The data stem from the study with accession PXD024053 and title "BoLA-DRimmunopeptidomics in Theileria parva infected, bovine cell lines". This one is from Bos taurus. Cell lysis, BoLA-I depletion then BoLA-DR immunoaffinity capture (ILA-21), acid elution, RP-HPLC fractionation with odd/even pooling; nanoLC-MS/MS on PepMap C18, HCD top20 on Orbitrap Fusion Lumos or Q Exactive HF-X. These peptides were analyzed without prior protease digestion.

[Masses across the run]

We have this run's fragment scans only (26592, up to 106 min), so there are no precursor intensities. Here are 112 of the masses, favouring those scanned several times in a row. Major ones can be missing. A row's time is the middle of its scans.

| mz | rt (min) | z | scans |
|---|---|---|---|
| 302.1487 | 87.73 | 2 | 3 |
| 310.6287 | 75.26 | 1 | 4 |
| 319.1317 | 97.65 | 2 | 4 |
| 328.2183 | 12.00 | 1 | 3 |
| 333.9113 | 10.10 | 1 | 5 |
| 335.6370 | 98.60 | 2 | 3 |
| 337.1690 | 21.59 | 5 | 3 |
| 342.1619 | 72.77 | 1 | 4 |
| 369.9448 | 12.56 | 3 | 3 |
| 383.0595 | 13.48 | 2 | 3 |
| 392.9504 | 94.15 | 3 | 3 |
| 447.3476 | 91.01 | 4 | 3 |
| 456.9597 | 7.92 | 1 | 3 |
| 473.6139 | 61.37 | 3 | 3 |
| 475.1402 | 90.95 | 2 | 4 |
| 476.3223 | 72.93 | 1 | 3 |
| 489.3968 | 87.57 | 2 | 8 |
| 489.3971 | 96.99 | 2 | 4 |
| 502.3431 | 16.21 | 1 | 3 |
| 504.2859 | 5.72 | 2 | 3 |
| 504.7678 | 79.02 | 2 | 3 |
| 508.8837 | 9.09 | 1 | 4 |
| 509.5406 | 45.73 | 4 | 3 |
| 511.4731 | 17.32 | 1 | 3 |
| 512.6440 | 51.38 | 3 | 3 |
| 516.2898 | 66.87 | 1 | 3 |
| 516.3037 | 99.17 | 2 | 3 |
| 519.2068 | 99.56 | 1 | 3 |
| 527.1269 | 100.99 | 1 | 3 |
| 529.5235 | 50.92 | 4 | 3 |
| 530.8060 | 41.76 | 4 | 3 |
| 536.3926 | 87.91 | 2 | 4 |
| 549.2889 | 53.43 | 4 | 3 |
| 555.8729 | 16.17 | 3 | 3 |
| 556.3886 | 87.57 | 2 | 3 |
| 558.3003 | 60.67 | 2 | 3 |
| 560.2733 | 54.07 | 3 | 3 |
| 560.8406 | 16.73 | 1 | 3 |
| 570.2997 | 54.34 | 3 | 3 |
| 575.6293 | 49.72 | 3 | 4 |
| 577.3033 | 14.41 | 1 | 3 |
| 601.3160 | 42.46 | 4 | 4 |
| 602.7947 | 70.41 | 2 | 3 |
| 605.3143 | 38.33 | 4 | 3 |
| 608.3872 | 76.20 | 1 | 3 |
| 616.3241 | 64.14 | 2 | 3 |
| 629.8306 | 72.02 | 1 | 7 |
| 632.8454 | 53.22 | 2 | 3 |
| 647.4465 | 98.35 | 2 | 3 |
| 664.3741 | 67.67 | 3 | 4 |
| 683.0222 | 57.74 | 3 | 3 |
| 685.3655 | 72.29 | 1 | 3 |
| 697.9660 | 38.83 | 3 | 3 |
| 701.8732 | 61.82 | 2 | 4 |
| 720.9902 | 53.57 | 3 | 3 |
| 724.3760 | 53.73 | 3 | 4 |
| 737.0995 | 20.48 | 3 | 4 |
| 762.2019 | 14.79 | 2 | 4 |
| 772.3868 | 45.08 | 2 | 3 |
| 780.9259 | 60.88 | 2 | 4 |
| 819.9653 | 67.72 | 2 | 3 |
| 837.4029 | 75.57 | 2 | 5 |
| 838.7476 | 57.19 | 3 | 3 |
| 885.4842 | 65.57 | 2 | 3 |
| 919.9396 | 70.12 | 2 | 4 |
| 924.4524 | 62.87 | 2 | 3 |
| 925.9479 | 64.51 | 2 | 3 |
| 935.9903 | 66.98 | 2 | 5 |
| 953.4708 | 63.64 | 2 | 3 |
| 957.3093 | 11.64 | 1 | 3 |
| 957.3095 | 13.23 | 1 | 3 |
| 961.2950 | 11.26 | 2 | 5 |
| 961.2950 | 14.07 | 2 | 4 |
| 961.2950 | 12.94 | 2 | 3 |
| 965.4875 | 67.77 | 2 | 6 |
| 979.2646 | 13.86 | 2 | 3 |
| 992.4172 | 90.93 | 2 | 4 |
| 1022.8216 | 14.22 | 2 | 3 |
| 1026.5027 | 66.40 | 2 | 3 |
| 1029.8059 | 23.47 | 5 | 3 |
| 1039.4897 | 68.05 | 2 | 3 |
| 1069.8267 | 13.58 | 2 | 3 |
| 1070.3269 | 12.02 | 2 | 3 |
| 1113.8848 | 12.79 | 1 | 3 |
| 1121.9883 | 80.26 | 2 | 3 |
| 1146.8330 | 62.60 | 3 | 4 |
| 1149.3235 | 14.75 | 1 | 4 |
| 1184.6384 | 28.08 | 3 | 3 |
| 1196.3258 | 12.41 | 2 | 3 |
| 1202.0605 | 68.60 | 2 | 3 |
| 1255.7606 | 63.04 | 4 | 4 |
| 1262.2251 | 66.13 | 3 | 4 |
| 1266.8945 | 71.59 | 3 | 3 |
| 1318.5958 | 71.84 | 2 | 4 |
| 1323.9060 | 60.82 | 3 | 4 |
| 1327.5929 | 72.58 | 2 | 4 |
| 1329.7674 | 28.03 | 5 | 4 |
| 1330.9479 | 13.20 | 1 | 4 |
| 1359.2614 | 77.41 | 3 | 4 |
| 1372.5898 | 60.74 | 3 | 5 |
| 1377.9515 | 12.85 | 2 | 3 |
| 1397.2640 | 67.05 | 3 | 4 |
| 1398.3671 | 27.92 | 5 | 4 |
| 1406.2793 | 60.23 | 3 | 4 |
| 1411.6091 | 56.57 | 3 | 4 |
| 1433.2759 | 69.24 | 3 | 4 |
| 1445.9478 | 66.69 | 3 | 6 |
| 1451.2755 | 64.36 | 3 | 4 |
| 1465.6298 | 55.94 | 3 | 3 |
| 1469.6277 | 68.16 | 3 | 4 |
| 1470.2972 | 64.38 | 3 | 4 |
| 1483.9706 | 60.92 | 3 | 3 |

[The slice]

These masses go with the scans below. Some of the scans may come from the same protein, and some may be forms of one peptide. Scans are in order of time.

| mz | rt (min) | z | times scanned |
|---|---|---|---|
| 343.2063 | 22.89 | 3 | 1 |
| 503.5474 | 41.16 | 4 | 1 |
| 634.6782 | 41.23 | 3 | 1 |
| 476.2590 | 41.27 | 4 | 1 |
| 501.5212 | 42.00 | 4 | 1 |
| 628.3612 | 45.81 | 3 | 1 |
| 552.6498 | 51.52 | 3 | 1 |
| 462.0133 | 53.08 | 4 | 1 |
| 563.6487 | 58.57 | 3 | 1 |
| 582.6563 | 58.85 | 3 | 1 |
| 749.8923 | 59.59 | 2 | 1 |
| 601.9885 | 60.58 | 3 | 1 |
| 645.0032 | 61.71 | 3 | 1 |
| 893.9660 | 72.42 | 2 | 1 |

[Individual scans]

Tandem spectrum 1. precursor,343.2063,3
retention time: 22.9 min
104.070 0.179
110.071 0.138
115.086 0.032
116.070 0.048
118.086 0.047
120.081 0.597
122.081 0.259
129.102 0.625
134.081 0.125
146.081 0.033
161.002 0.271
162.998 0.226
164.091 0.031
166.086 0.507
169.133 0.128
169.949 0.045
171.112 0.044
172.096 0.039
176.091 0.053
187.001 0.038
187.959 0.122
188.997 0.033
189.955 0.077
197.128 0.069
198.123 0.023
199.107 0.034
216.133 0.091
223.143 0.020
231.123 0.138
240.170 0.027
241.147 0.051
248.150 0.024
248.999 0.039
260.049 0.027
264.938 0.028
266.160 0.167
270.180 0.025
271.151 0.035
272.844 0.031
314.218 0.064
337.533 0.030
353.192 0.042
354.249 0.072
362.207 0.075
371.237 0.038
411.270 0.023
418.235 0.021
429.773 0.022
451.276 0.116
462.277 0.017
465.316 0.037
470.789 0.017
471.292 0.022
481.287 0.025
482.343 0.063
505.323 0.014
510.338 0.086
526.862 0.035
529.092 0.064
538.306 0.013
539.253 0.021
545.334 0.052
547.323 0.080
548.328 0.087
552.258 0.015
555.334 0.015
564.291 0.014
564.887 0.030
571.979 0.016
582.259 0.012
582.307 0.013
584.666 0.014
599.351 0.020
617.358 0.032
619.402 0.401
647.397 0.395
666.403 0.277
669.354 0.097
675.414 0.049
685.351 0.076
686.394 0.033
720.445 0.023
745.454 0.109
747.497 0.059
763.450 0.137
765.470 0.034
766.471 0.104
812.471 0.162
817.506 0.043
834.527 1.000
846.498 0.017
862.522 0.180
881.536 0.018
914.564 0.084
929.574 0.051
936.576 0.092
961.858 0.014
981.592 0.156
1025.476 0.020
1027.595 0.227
Ions assigned:
110.071 → immonium H
120.081 → immonium F
166.086 → y1
198.123 → b2-H2O
199.107 → b2-NH3
216.133 → b2
241.147 → b4++
314.218 → int KGK
337.533 → precursor-NH3+++
353.192 → b3
362.207 → y3
411.270 → int KGKP
451.276 → int KHKG
462.277 → y8-NH3++
470.789 → y8++
481.287 → b4
538.306 → b5
547.323 → y5
666.403 → b6
675.414 → y6
763.450 → b7
812.471 → y7
834.527 → a8
862.522 → b8
1027.595 → precursor
Proposed sequence: SKHKGKPVF
Confidence: almost certain, 99%
From: Coiled-coil domain containing 112 (CCDC112, F1N4A5)

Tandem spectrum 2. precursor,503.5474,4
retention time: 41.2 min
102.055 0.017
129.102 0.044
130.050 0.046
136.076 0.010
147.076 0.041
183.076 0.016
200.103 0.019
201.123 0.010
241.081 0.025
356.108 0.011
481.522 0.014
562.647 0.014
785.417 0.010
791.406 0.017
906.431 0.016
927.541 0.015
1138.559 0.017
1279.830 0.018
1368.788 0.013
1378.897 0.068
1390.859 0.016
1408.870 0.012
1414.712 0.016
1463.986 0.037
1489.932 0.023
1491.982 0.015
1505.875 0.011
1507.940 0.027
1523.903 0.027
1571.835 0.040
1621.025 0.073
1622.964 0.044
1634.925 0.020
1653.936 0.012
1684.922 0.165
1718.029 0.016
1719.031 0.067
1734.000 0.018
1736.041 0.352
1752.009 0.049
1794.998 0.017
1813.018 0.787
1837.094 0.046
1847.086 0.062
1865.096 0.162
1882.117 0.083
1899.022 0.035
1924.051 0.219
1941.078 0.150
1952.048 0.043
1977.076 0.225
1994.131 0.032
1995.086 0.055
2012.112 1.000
Ions assigned:
102.055 → immonium E
130.050 → y1-NH3
147.076 → y1
1279.830 → b12
1378.897 → b13
1463.986 → a14
1491.982 → b14
1621.025 → b15
1718.029 → b16-H2O
1719.031 → b16-NH3
1736.041 → b16
1794.998 → y16-NH3
1837.094 → a17
1847.086 → b17-H2O
1865.096 → b17
Proposed sequence: KARAGSVRLIKVVIEDEQ
Confidence: highly likely, 90%
From: Twinfilin actin binding protein 2 (TWF2, A0AAA9RYK0)

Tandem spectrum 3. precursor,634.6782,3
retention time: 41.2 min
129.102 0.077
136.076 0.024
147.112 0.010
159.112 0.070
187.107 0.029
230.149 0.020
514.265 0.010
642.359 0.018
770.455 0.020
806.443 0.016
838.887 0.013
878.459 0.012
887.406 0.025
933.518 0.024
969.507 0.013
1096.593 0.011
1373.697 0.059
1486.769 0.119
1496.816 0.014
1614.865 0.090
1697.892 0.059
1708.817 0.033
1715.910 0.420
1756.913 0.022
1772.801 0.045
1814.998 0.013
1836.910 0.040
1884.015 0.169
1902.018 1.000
Ions assigned:
129.102 → y1-H2O
136.076 → immonium Y
147.112 → y1
159.112 → a2
187.107 → b2
230.149 → int TK
514.265 → y4
642.359 → y5
770.455 → y6
806.443 → b7
878.459 → b14++
933.518 → y7
969.507 → b8
1373.697 → y10
1486.769 → y11
1614.865 → y12
1697.892 → y13-H2O
1715.910 → y13
1902.018 → precursor
Proposed sequence: SVTKIYNYYKKFGYK
Confidence: almost certain, 99%
From: Transaldolase (TALDO1, Q2TBL6)

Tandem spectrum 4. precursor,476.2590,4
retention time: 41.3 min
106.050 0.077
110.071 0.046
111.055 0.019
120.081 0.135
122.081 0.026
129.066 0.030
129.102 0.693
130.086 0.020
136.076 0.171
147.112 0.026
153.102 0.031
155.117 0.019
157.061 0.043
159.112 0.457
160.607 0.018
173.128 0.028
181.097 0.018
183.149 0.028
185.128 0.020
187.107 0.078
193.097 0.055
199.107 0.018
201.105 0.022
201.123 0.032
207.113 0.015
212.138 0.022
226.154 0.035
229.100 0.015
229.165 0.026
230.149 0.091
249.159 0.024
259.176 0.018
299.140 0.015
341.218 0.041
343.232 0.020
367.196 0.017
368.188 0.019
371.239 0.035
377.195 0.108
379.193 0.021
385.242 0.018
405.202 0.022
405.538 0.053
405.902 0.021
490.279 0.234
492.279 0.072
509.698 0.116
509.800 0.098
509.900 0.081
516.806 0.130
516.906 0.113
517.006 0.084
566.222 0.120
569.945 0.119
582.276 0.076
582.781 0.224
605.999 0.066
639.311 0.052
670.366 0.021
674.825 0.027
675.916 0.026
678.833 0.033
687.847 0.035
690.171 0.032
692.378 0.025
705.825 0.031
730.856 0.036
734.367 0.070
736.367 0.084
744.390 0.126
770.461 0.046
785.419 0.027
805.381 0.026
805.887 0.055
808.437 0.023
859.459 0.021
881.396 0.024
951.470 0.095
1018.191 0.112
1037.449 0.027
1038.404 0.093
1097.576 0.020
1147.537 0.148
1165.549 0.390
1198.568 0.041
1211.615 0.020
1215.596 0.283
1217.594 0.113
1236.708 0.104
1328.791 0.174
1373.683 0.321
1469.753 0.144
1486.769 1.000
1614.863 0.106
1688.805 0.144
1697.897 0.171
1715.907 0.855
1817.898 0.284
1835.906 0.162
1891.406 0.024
The same neutral mass as scan 3, in a different charge state and at about the same time. The peaks in common include that scan's b2, y1, y6, y10, y11, y12 and y13.
Ions assigned:
120.081 → immonium F
129.102 → y1-H2O
130.086 → y1-NH3
136.076 → immonium Y
147.112 → y1
159.112 → a2
187.107 → b2
343.232 → int TKI
367.196 → y3
678.833 → y10-NH3++
770.461 → y6
1373.683 → y10
1469.753 → y11-NH3
1486.769 → y11
1614.863 → y12
1697.897 → y13-H2O
1715.907 → y13
Proposed sequence: SVTKIYNYYKKFGYK
Confidence: highly likely, 95%
From: Transaldolase (TALDO1, Q2TBL6)

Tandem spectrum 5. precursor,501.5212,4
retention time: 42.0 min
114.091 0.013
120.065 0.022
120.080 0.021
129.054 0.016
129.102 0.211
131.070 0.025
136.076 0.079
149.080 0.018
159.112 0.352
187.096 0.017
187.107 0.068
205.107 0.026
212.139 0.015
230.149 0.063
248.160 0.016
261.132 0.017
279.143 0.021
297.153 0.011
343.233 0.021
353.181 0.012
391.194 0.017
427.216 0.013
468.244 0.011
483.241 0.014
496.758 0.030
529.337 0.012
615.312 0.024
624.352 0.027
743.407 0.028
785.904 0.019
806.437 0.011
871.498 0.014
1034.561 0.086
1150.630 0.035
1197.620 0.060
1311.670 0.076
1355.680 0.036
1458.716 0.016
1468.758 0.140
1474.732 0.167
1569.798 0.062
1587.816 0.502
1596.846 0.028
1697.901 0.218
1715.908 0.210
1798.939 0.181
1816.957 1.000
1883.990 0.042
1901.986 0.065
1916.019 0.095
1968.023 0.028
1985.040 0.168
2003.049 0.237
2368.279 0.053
Against scan 3, the neutral mass is about 101.04 Da heavier. Recurring here: scan 3's b2 and b7. Shifted by that mass: that scan's y1 to 248.160 (y2 here), y4 to 615.312 (y5 here), y5 to 743.407 (y6 here), y6 to 871.498 (y7 here), y7 to 1034.561 (y8 here).
Ions assigned:
120.065 → y1
120.080 → immonium F
136.076 → immonium Y
159.112 → a2
187.107 → b2
230.149 → y2-H2O
248.160 → y2
343.233 → int TKI
391.194 → int IYN
468.244 → y4
529.337 → b5
615.312 → y5
743.407 → y6
785.904 → y12-NH3++
806.437 → b7
871.498 → y7
1034.561 → y8
1197.620 → y9
1311.670 → y10
1474.732 → y11
1569.798 → y12-H2O
1587.816 → y12
1697.901 → y13-H2O
1715.908 → y13
1798.939 → y14-H2O
1816.957 → y14
1883.990 → b15
1916.019 → y15
2003.049 → precursor
Proposed sequence: SVTKIYNYYKKFGYKT
Confidence: almost certain, 99%
From: Transaldolase (TALDO1, Q2TBL6)

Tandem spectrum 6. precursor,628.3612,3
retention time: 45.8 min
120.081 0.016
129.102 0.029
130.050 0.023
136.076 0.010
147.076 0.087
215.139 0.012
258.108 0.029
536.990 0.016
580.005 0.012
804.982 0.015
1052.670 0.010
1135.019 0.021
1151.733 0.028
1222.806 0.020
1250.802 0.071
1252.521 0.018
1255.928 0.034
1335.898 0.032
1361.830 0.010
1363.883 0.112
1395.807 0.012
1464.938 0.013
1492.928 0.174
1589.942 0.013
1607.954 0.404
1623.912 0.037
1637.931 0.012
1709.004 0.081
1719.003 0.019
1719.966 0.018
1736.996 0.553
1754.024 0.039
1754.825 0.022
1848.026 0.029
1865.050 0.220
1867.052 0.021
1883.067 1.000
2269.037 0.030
Against scan 2, this peptide measures about 128.10 Da lighter. The peaks in common include that scan's y1. Shifted by that mass: scan 2's b12 to 1151.733 (b11 here), b13 to 1250.802 (b12 here), b14 to 1363.883 (b13 here), b15 to 1492.928 (b14 here), b16 to 1607.954 (b15 here).
Ions assigned:
130.050 → y1-NH3
147.076 → y1
258.108 → y2-H2O
1052.670 → b10
1151.733 → b11
1222.806 → a12
1250.802 → b12
1335.898 → a13
1363.883 → b13
1464.938 → a14
1492.928 → b14
1589.942 → b15-H2O
1607.954 → b15
1637.931 → y15-H2O
1709.004 → a16
1719.966 → b16-NH3
1736.996 → b16
1883.067 → precursor
Proposed sequence: ARAGSVRLIKVVIEDEQ
Confidence: highly likely, 90%
From: Twinfilin actin binding protein 2 (TWF2, A0AAA9RYK0)

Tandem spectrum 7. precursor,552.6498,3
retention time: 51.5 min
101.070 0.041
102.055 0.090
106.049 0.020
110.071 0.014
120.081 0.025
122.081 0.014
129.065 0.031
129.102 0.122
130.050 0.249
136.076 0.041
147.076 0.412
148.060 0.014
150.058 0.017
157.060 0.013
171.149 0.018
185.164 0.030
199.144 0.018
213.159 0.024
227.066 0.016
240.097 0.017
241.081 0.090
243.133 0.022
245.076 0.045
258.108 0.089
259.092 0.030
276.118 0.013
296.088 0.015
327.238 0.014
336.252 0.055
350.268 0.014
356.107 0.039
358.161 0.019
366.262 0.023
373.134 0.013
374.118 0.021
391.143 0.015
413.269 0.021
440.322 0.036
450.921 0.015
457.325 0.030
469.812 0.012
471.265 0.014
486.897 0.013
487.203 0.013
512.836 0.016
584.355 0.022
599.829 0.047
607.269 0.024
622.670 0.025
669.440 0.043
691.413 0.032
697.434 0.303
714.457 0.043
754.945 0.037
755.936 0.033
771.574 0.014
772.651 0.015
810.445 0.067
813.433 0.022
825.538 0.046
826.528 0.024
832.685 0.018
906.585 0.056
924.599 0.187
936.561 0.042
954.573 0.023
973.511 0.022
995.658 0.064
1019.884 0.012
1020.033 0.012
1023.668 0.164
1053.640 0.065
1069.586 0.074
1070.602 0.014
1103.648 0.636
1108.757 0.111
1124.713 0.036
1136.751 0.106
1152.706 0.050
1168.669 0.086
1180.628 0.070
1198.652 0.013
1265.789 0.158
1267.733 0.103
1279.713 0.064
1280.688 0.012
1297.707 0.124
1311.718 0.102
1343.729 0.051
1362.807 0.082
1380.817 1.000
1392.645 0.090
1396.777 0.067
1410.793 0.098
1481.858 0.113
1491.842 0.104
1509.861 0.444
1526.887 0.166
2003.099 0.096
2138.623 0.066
Compared with scan 6, this peptide measures about 227.13 Da lighter. Recurring here: scan 6's y1. Moved by the same mass: scan 6's b10 to 825.538 (b8 here), b11 to 924.599 (b9 here), b12 to 1023.668 (b10 here), b13 to 1136.751 (b11 here), b14 to 1265.789 (b12 here).
Ions assigned:
101.070 → a2
102.055 → immonium E
129.065 → b2
130.050 → y1-NH3
147.076 → y1
171.149 → int VV-CO
185.164 → int VI-CO
199.144 → int VV
213.159 → int VI
227.066 → int ED-H2O
243.133 → int IE
245.076 → int ED
258.108 → y2-H2O
259.092 → y2-NH3
276.118 → y2
327.238 → int KVV
358.161 → int IED
373.134 → y3-H2O
374.118 → y3-NH3
391.143 → y3
413.269 → b8++
440.322 → int IKVV
471.265 → b5
487.203 → int IEDE
584.355 → b6
669.440 → a7
697.434 → b7
825.538 → b8
906.585 → b9-H2O
924.599 → b9
1023.668 → b10
1108.757 → a11
1136.751 → b11
1265.789 → b12
1362.807 → b13-H2O
1380.817 → b13
1481.858 → a14
1491.842 → b14-H2O
1509.861 → b14
Proposed sequence: AGSVRLIKVVIEDEQ
Confidence: almost certain, 99%
From: Twinfilin actin binding protein 2 (TWF2, A0AAA9RYK0)

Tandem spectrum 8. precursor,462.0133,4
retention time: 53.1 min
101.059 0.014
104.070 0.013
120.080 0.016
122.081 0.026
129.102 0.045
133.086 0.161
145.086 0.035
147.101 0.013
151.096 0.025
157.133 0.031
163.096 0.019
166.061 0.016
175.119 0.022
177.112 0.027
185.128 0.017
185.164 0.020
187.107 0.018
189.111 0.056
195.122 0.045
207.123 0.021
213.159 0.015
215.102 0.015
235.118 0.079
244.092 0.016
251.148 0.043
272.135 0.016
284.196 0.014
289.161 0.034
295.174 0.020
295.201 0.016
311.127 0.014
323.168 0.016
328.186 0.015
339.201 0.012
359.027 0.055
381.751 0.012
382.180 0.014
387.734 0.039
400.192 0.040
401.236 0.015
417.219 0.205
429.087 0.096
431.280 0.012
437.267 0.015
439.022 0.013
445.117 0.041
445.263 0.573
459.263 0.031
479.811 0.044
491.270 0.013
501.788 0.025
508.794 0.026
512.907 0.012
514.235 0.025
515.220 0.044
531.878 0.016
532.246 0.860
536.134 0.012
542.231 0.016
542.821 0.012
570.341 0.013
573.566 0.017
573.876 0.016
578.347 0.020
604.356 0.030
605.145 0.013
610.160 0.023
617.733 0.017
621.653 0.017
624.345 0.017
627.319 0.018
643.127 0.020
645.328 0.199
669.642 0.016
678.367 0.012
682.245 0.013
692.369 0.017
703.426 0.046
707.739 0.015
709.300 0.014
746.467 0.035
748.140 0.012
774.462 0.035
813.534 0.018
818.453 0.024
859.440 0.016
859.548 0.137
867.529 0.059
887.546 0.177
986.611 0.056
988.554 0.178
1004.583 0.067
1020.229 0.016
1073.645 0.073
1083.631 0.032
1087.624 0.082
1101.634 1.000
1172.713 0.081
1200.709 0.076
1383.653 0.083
Ions assigned:
145.086 → y2++
157.133 → int AI-CO
175.119 → y1
185.128 → int AI
185.164 → int LV-CO
187.107 → int VD-CO
207.123 → a2
213.159 → int LV
215.102 → int VD
235.118 → b2
244.092 → int DQ
272.135 → y2-NH3
284.196 → int LVA
289.161 → y2
323.168 → y5++
328.186 → int IVD
387.734 → b8++
400.192 → y3-NH3
417.219 → y3
491.270 → b5
514.235 → y4-H2O
515.220 → y4-NH3
532.246 → y4
604.356 → b6
627.319 → y5-H2O
645.328 → y5
703.426 → b7
746.467 → a8
774.462 → b8
859.548 → a9
887.546 → b9
986.611 → b10
1073.645 → a11
1083.631 → b11-H2O
1101.634 → b11
1172.713 → a12
1200.709 → b12
Proposed sequence: PHAGKLVAIVDVIDQNR
Confidence: almost certain, 99%
From: Large ribosomal subunit protein eL14 (RPL14, Q3T0U2)

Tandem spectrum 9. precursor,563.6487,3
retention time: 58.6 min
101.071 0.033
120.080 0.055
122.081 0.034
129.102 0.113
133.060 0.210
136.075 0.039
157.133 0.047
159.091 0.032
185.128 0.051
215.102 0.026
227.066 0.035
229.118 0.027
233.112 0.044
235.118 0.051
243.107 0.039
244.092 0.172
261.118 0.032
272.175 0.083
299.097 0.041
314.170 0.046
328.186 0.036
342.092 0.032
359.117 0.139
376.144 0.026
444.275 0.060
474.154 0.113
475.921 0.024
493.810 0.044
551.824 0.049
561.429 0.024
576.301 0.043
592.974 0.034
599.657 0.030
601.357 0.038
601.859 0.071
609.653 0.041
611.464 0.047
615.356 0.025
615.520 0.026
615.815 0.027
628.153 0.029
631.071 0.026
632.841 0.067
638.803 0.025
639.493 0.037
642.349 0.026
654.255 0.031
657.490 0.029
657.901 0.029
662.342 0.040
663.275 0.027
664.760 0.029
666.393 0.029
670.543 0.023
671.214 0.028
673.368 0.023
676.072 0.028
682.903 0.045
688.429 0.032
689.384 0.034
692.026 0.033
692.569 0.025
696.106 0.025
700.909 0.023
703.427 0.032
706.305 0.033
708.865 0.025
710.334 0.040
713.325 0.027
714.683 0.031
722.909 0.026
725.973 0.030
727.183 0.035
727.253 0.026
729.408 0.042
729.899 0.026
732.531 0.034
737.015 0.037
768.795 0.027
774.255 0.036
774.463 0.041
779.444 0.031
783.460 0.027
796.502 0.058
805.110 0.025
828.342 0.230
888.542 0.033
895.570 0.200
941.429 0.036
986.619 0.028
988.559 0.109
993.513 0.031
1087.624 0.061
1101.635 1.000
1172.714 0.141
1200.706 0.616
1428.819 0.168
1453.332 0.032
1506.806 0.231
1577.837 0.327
Compared with scan 8, this peptide measures about 156.10 Da lighter. Shared peaks include scan 8's b2, b7, b8, b10, b11 and b12. Shifted by that mass: scan 8's y2 to 133.060 (y1 here), y3 to 261.118 (y2 here), y4 to 376.144 (y3 here).
Ions assigned:
101.071 → immonium Q
133.060 → y1
235.118 → b2
243.107 → y2-H2O
244.092 → y2-NH3
261.118 → y2
314.170 → int VDV
328.186 → int IVD
359.117 → y3-NH3
376.144 → y3
444.275 → b9++
493.810 → b10++
703.427 → b7
774.463 → b8
986.619 → b10
1101.635 → b11
1172.714 → a12
1200.706 → b12
1428.819 → b14
Proposed sequence: PHAGKLVAIVDVIDQN
Confidence: almost certain, 99%
From: Large ribosomal subunit protein eL14 (RPL14, Q3T0U2)

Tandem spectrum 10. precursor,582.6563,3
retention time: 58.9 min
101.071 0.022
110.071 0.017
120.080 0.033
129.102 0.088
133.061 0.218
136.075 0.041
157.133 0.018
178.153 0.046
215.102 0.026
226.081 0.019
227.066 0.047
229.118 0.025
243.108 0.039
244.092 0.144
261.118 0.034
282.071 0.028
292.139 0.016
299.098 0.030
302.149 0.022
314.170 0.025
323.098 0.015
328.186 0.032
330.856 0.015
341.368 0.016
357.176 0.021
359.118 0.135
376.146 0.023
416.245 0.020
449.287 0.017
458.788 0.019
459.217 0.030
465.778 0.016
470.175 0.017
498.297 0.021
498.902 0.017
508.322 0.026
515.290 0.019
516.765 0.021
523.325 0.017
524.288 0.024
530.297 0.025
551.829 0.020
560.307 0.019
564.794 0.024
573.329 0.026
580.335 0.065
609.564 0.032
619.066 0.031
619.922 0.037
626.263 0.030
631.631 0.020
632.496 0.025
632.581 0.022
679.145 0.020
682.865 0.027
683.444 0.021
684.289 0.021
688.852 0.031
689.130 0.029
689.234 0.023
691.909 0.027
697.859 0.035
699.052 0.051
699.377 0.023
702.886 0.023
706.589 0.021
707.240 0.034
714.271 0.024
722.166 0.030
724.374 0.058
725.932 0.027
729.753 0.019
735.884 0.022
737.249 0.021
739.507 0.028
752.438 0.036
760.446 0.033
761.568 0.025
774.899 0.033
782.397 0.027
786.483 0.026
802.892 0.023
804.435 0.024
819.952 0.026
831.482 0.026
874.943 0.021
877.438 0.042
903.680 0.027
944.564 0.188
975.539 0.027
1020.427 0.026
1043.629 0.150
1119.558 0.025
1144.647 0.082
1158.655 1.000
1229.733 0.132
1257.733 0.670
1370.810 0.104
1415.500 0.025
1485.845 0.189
Against scan 9, the neutral mass is about 57.02 Da heavier. The peaks in common include scan 9's y1, y2 and y3. Moved by the same mass: that scan's b2 to 292.139 (b3 here), b7 to 760.446 (b8 here), b8 to 831.482 (b9 here), b10 to 1043.629 (b11 here), b11 to 1158.655 (b12 here).
Ions assigned:
101.071 → immonium Q
110.071 → immonium H
133.061 → y1
215.102 → int VD
229.118 → int ID
243.108 → y2-H2O
244.092 → y2-NH3
261.118 → y2
292.139 → b3
314.170 → int VDV
328.186 → int IVD
357.176 → int IDQ
359.118 → y3-NH3
376.146 → y3
416.245 → b9++
760.446 → b8
831.482 → b9
944.564 → b10
1043.629 → b11
1158.655 → b12
1229.733 → a13
1257.733 → b13
1370.810 → b14
1485.845 → b15
Proposed sequence: GPHAGKLVAIVDVIDQN
Confidence: almost certain, 99%
From: Large ribosomal subunit protein eL14 (RPL14, Q3T0U2)

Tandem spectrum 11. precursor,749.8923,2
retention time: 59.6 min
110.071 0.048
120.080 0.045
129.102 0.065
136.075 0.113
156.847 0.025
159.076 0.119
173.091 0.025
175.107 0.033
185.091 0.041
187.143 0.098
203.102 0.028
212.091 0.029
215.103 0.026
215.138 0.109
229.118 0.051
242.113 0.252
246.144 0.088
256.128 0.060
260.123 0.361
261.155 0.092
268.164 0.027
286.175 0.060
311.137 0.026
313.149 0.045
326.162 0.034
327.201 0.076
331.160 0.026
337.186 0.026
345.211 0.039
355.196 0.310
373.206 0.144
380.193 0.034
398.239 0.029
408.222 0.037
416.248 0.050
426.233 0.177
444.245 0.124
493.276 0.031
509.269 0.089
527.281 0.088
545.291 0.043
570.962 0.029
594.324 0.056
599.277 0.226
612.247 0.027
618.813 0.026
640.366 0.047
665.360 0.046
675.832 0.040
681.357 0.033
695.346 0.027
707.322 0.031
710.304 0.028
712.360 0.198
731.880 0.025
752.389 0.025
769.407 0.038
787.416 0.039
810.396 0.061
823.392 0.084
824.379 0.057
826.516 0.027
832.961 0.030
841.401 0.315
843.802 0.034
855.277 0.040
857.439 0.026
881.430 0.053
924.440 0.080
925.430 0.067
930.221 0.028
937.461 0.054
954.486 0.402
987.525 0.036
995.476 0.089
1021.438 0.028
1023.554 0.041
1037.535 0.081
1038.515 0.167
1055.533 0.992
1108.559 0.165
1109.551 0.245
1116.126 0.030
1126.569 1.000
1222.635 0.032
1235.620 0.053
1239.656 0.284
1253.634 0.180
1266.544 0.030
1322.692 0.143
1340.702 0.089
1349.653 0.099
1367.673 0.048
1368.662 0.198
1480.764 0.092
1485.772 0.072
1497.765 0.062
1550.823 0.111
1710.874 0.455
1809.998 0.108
Ions assigned:
110.071 → immonium H
159.076 → b2
173.091 → int AT
187.143 → int TL-CO
215.138 → int TL
229.118 → y2-NH3
242.113 → b3-H2O
246.144 → y2
260.123 → b3
268.164 → int ATL-H2O
286.175 → int ATL
345.211 → a4
355.196 → b4-H2O
373.206 → b4
380.193 → int ELH
416.248 → a5
426.233 → b5-H2O
444.245 → b5
493.276 → int LELH
527.281 → b6-H2O
545.291 → b6
599.277 → y5
640.366 → b7-H2O
675.832 → b13-NH3++
712.360 → y6
769.407 → b8-H2O
787.416 → b8
823.392 → y7-H2O
824.379 → y7-NH3
841.401 → y7
937.461 → y8-NH3
954.486 → y8
1038.515 → y9-NH3
1055.533 → y9
1108.559 → y10-H2O
1109.551 → y10-NH3
1126.569 → y10
1222.635 → y11-NH3
1235.620 → b12-H2O
1239.656 → y11
1253.634 → b12
1322.692 → y12-H2O
1340.702 → y12
1349.653 → b13-H2O
1367.673 → b13
Proposed sequence: SATLATLELHSENL
Confidence: almost certain, 99%
From: Lysosome-associated membrane glycoprotein 1 (LAMP1, Q05204)

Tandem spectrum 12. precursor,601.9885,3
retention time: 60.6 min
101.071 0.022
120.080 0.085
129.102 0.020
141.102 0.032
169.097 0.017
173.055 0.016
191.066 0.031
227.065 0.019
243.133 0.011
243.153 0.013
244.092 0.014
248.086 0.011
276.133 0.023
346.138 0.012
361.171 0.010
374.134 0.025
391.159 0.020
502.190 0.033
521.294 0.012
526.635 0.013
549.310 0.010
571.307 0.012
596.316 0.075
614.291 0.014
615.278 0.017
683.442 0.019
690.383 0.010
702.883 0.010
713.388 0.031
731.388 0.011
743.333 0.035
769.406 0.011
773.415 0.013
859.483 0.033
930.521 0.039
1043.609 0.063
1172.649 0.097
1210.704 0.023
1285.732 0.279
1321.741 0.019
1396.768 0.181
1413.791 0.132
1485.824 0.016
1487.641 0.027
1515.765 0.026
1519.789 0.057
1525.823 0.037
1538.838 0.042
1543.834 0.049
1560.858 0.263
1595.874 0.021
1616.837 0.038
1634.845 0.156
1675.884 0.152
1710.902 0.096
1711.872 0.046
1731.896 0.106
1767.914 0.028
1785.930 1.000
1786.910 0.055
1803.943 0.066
Ions assigned:
101.071 → a1
120.080 → immonium F
173.055 → y2-H2O
191.066 → y2
227.065 → b2-NH3
243.133 → int LE
244.092 → b2
248.086 → y3
276.133 → int FQ
361.171 → y4
374.134 → b3-NH3
391.159 → b3
502.190 → b4-NH3
596.316 → precursor-NH3+++
614.291 → b5-H2O
615.278 → b5-NH3
731.388 → y7
743.333 → b6-H2O
859.483 → y8
930.521 → y9
1043.609 → y10
1172.649 → y11
1285.732 → y12
1396.768 → y13-NH3
1413.791 → y13
1543.834 → y14-NH3
1560.858 → y14
1595.874 → b14-H2O
1675.884 → y15
1710.902 → b15-H2O
1711.872 → b15-NH3
1803.943 → precursor
Proposed sequence: QDFQLEIAKKIEIGDG
Confidence: almost certain, 99%
From: Twinfilin actin binding protein 2 (TWF2, A0AAA9RYK0)

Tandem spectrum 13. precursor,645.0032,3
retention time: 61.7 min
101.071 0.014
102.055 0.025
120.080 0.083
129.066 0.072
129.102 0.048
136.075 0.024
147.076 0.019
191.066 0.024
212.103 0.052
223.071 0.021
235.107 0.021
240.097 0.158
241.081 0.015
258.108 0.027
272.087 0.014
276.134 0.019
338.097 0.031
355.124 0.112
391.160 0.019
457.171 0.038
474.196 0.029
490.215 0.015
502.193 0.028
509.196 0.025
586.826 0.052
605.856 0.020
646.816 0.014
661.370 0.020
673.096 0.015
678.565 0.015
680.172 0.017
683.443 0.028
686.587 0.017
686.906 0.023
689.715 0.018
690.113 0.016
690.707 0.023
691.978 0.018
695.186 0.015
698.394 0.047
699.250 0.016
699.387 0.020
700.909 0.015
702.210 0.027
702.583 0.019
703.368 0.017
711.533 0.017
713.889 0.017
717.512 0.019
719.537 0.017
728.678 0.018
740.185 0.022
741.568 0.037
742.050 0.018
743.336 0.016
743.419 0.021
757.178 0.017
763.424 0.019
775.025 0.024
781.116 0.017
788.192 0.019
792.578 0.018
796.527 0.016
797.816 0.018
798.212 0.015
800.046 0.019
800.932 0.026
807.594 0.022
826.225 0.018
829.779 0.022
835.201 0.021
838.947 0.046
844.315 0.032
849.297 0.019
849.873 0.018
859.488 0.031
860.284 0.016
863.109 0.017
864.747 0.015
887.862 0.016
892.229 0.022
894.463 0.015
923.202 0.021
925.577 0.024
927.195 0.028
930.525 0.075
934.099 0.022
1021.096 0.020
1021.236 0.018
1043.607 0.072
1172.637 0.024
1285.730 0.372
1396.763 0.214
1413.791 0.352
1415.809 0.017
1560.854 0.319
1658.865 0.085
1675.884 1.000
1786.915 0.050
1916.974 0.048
Against scan 12, this peptide measures about 129.04 Da heavier. Recurring here: that scan's y8, y9, y10, y11, y12, y13, y14 and y15. Moved by the same mass: scan 12's y4 to 490.215 (y5 here).
Ions assigned:
101.071 → immonium Q
102.055 → a1
120.080 → immonium F
191.066 → y2
240.097 → b2-H2O
241.081 → b2-NH3
258.108 → b2
276.134 → int FQ
355.124 → b3-H2O
391.160 → int QDF
490.215 → y5
502.193 → b4-H2O
586.826 → y11++
698.394 → y13-H2O++
713.889 → b12-NH3++
743.336 → b6-H2O
859.488 → y8
930.525 → y9
1043.607 → y10
1172.637 → y11
1285.730 → y12
1396.763 → y13-NH3
1413.791 → y13
1560.854 → y14
1658.865 → y15-NH3
1675.884 → y15
1786.915 → y16-NH3
Proposed sequence: EQDFQLEIAKKIEIGDG
Confidence: almost certain, 99%
From: Twinfilin actin binding protein 2 (TWF2, A0AAA9RYK0)

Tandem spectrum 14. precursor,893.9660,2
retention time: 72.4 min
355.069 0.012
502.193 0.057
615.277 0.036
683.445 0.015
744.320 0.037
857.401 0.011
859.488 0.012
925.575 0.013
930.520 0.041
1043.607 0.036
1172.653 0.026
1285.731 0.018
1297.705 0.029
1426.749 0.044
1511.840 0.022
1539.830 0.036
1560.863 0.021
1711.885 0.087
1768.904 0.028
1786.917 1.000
Compared with scan 12, this peptide measures about 17.03 Da lighter. The peaks in common include that scan's y8, y9, y10, y11, y12 and y14.
Ions assigned:
502.193 → b4
615.277 → b5
744.320 → b6
857.401 → b7
859.488 → y8
930.520 → y9
1043.607 → y10
1172.653 → y11
1285.731 → y12
1297.705 → b11
1426.749 → b12
1511.840 → a13
1539.830 → b13
1560.863 → y14
1711.885 → b15
1786.917 → precursor
Proposed sequence: [Gln->pyro-Glu]-QDFQLEIAKKIEIGDG
Confidence: almost certain, 99%
From: Twinfilin actin binding protein 2 (TWF2, A0AAA9RYK0)

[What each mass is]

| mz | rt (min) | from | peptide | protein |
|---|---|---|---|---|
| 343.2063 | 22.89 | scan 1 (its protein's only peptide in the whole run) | SKHKGKPVF | CCDC112 (rests on one peptide) |
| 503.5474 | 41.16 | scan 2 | KARAGSVRLIKVVIEDEQ | TWF2 |
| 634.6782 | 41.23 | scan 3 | SVTKIYNYYKKFGYK | TALDO1 |
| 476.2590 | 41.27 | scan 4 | SVTKIYNYYKKFGYK | TALDO1 |
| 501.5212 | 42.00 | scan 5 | SVTKIYNYYKKFGYKT | TALDO1 |
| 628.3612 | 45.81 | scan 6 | ARAGSVRLIKVVIEDEQ | TWF2 |
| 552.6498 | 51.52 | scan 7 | AGSVRLIKVVIEDEQ | TWF2 |
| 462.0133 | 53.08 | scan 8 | PHAGKLVAIVDVIDQNR | RPL14 |
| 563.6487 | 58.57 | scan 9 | PHAGKLVAIVDVIDQN | RPL14 |
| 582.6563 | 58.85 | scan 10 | GPHAGKLVAIVDVIDQN | RPL14 |
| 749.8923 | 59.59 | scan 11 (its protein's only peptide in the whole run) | SATLATLELHSENL | LAMP1 (rests on one peptide) |
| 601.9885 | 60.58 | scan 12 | QDFQLEIAKKIEIGDG | TWF2 |
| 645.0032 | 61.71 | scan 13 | EQDFQLEIAKKIEIGDG | TWF2 |
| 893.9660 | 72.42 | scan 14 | [Gln->pyro-Glu]-QDFQLEIAKKIEIGDG | TWF2 |

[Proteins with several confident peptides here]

- Scans 2, 6, 7, 12, 13 and 14: 5 peptides of Twinfilin actin binding protein 2 (TWF2, A0AAA9RYK0). These scans cover residues 59-76 and 324-340 of its 399 residues.
- Scans 3, 4 and 5: 2 peptides of Transaldolase (TALDO1, Q2TBL6). These scans cover residues 216-231 of its 337 residues.
- Scans 8, 9 and 10: 3 peptides of Large ribosomal subunit protein eL14 (RPL14, Q3T0U2). These scans cover residues 18-35 of its 214 residues.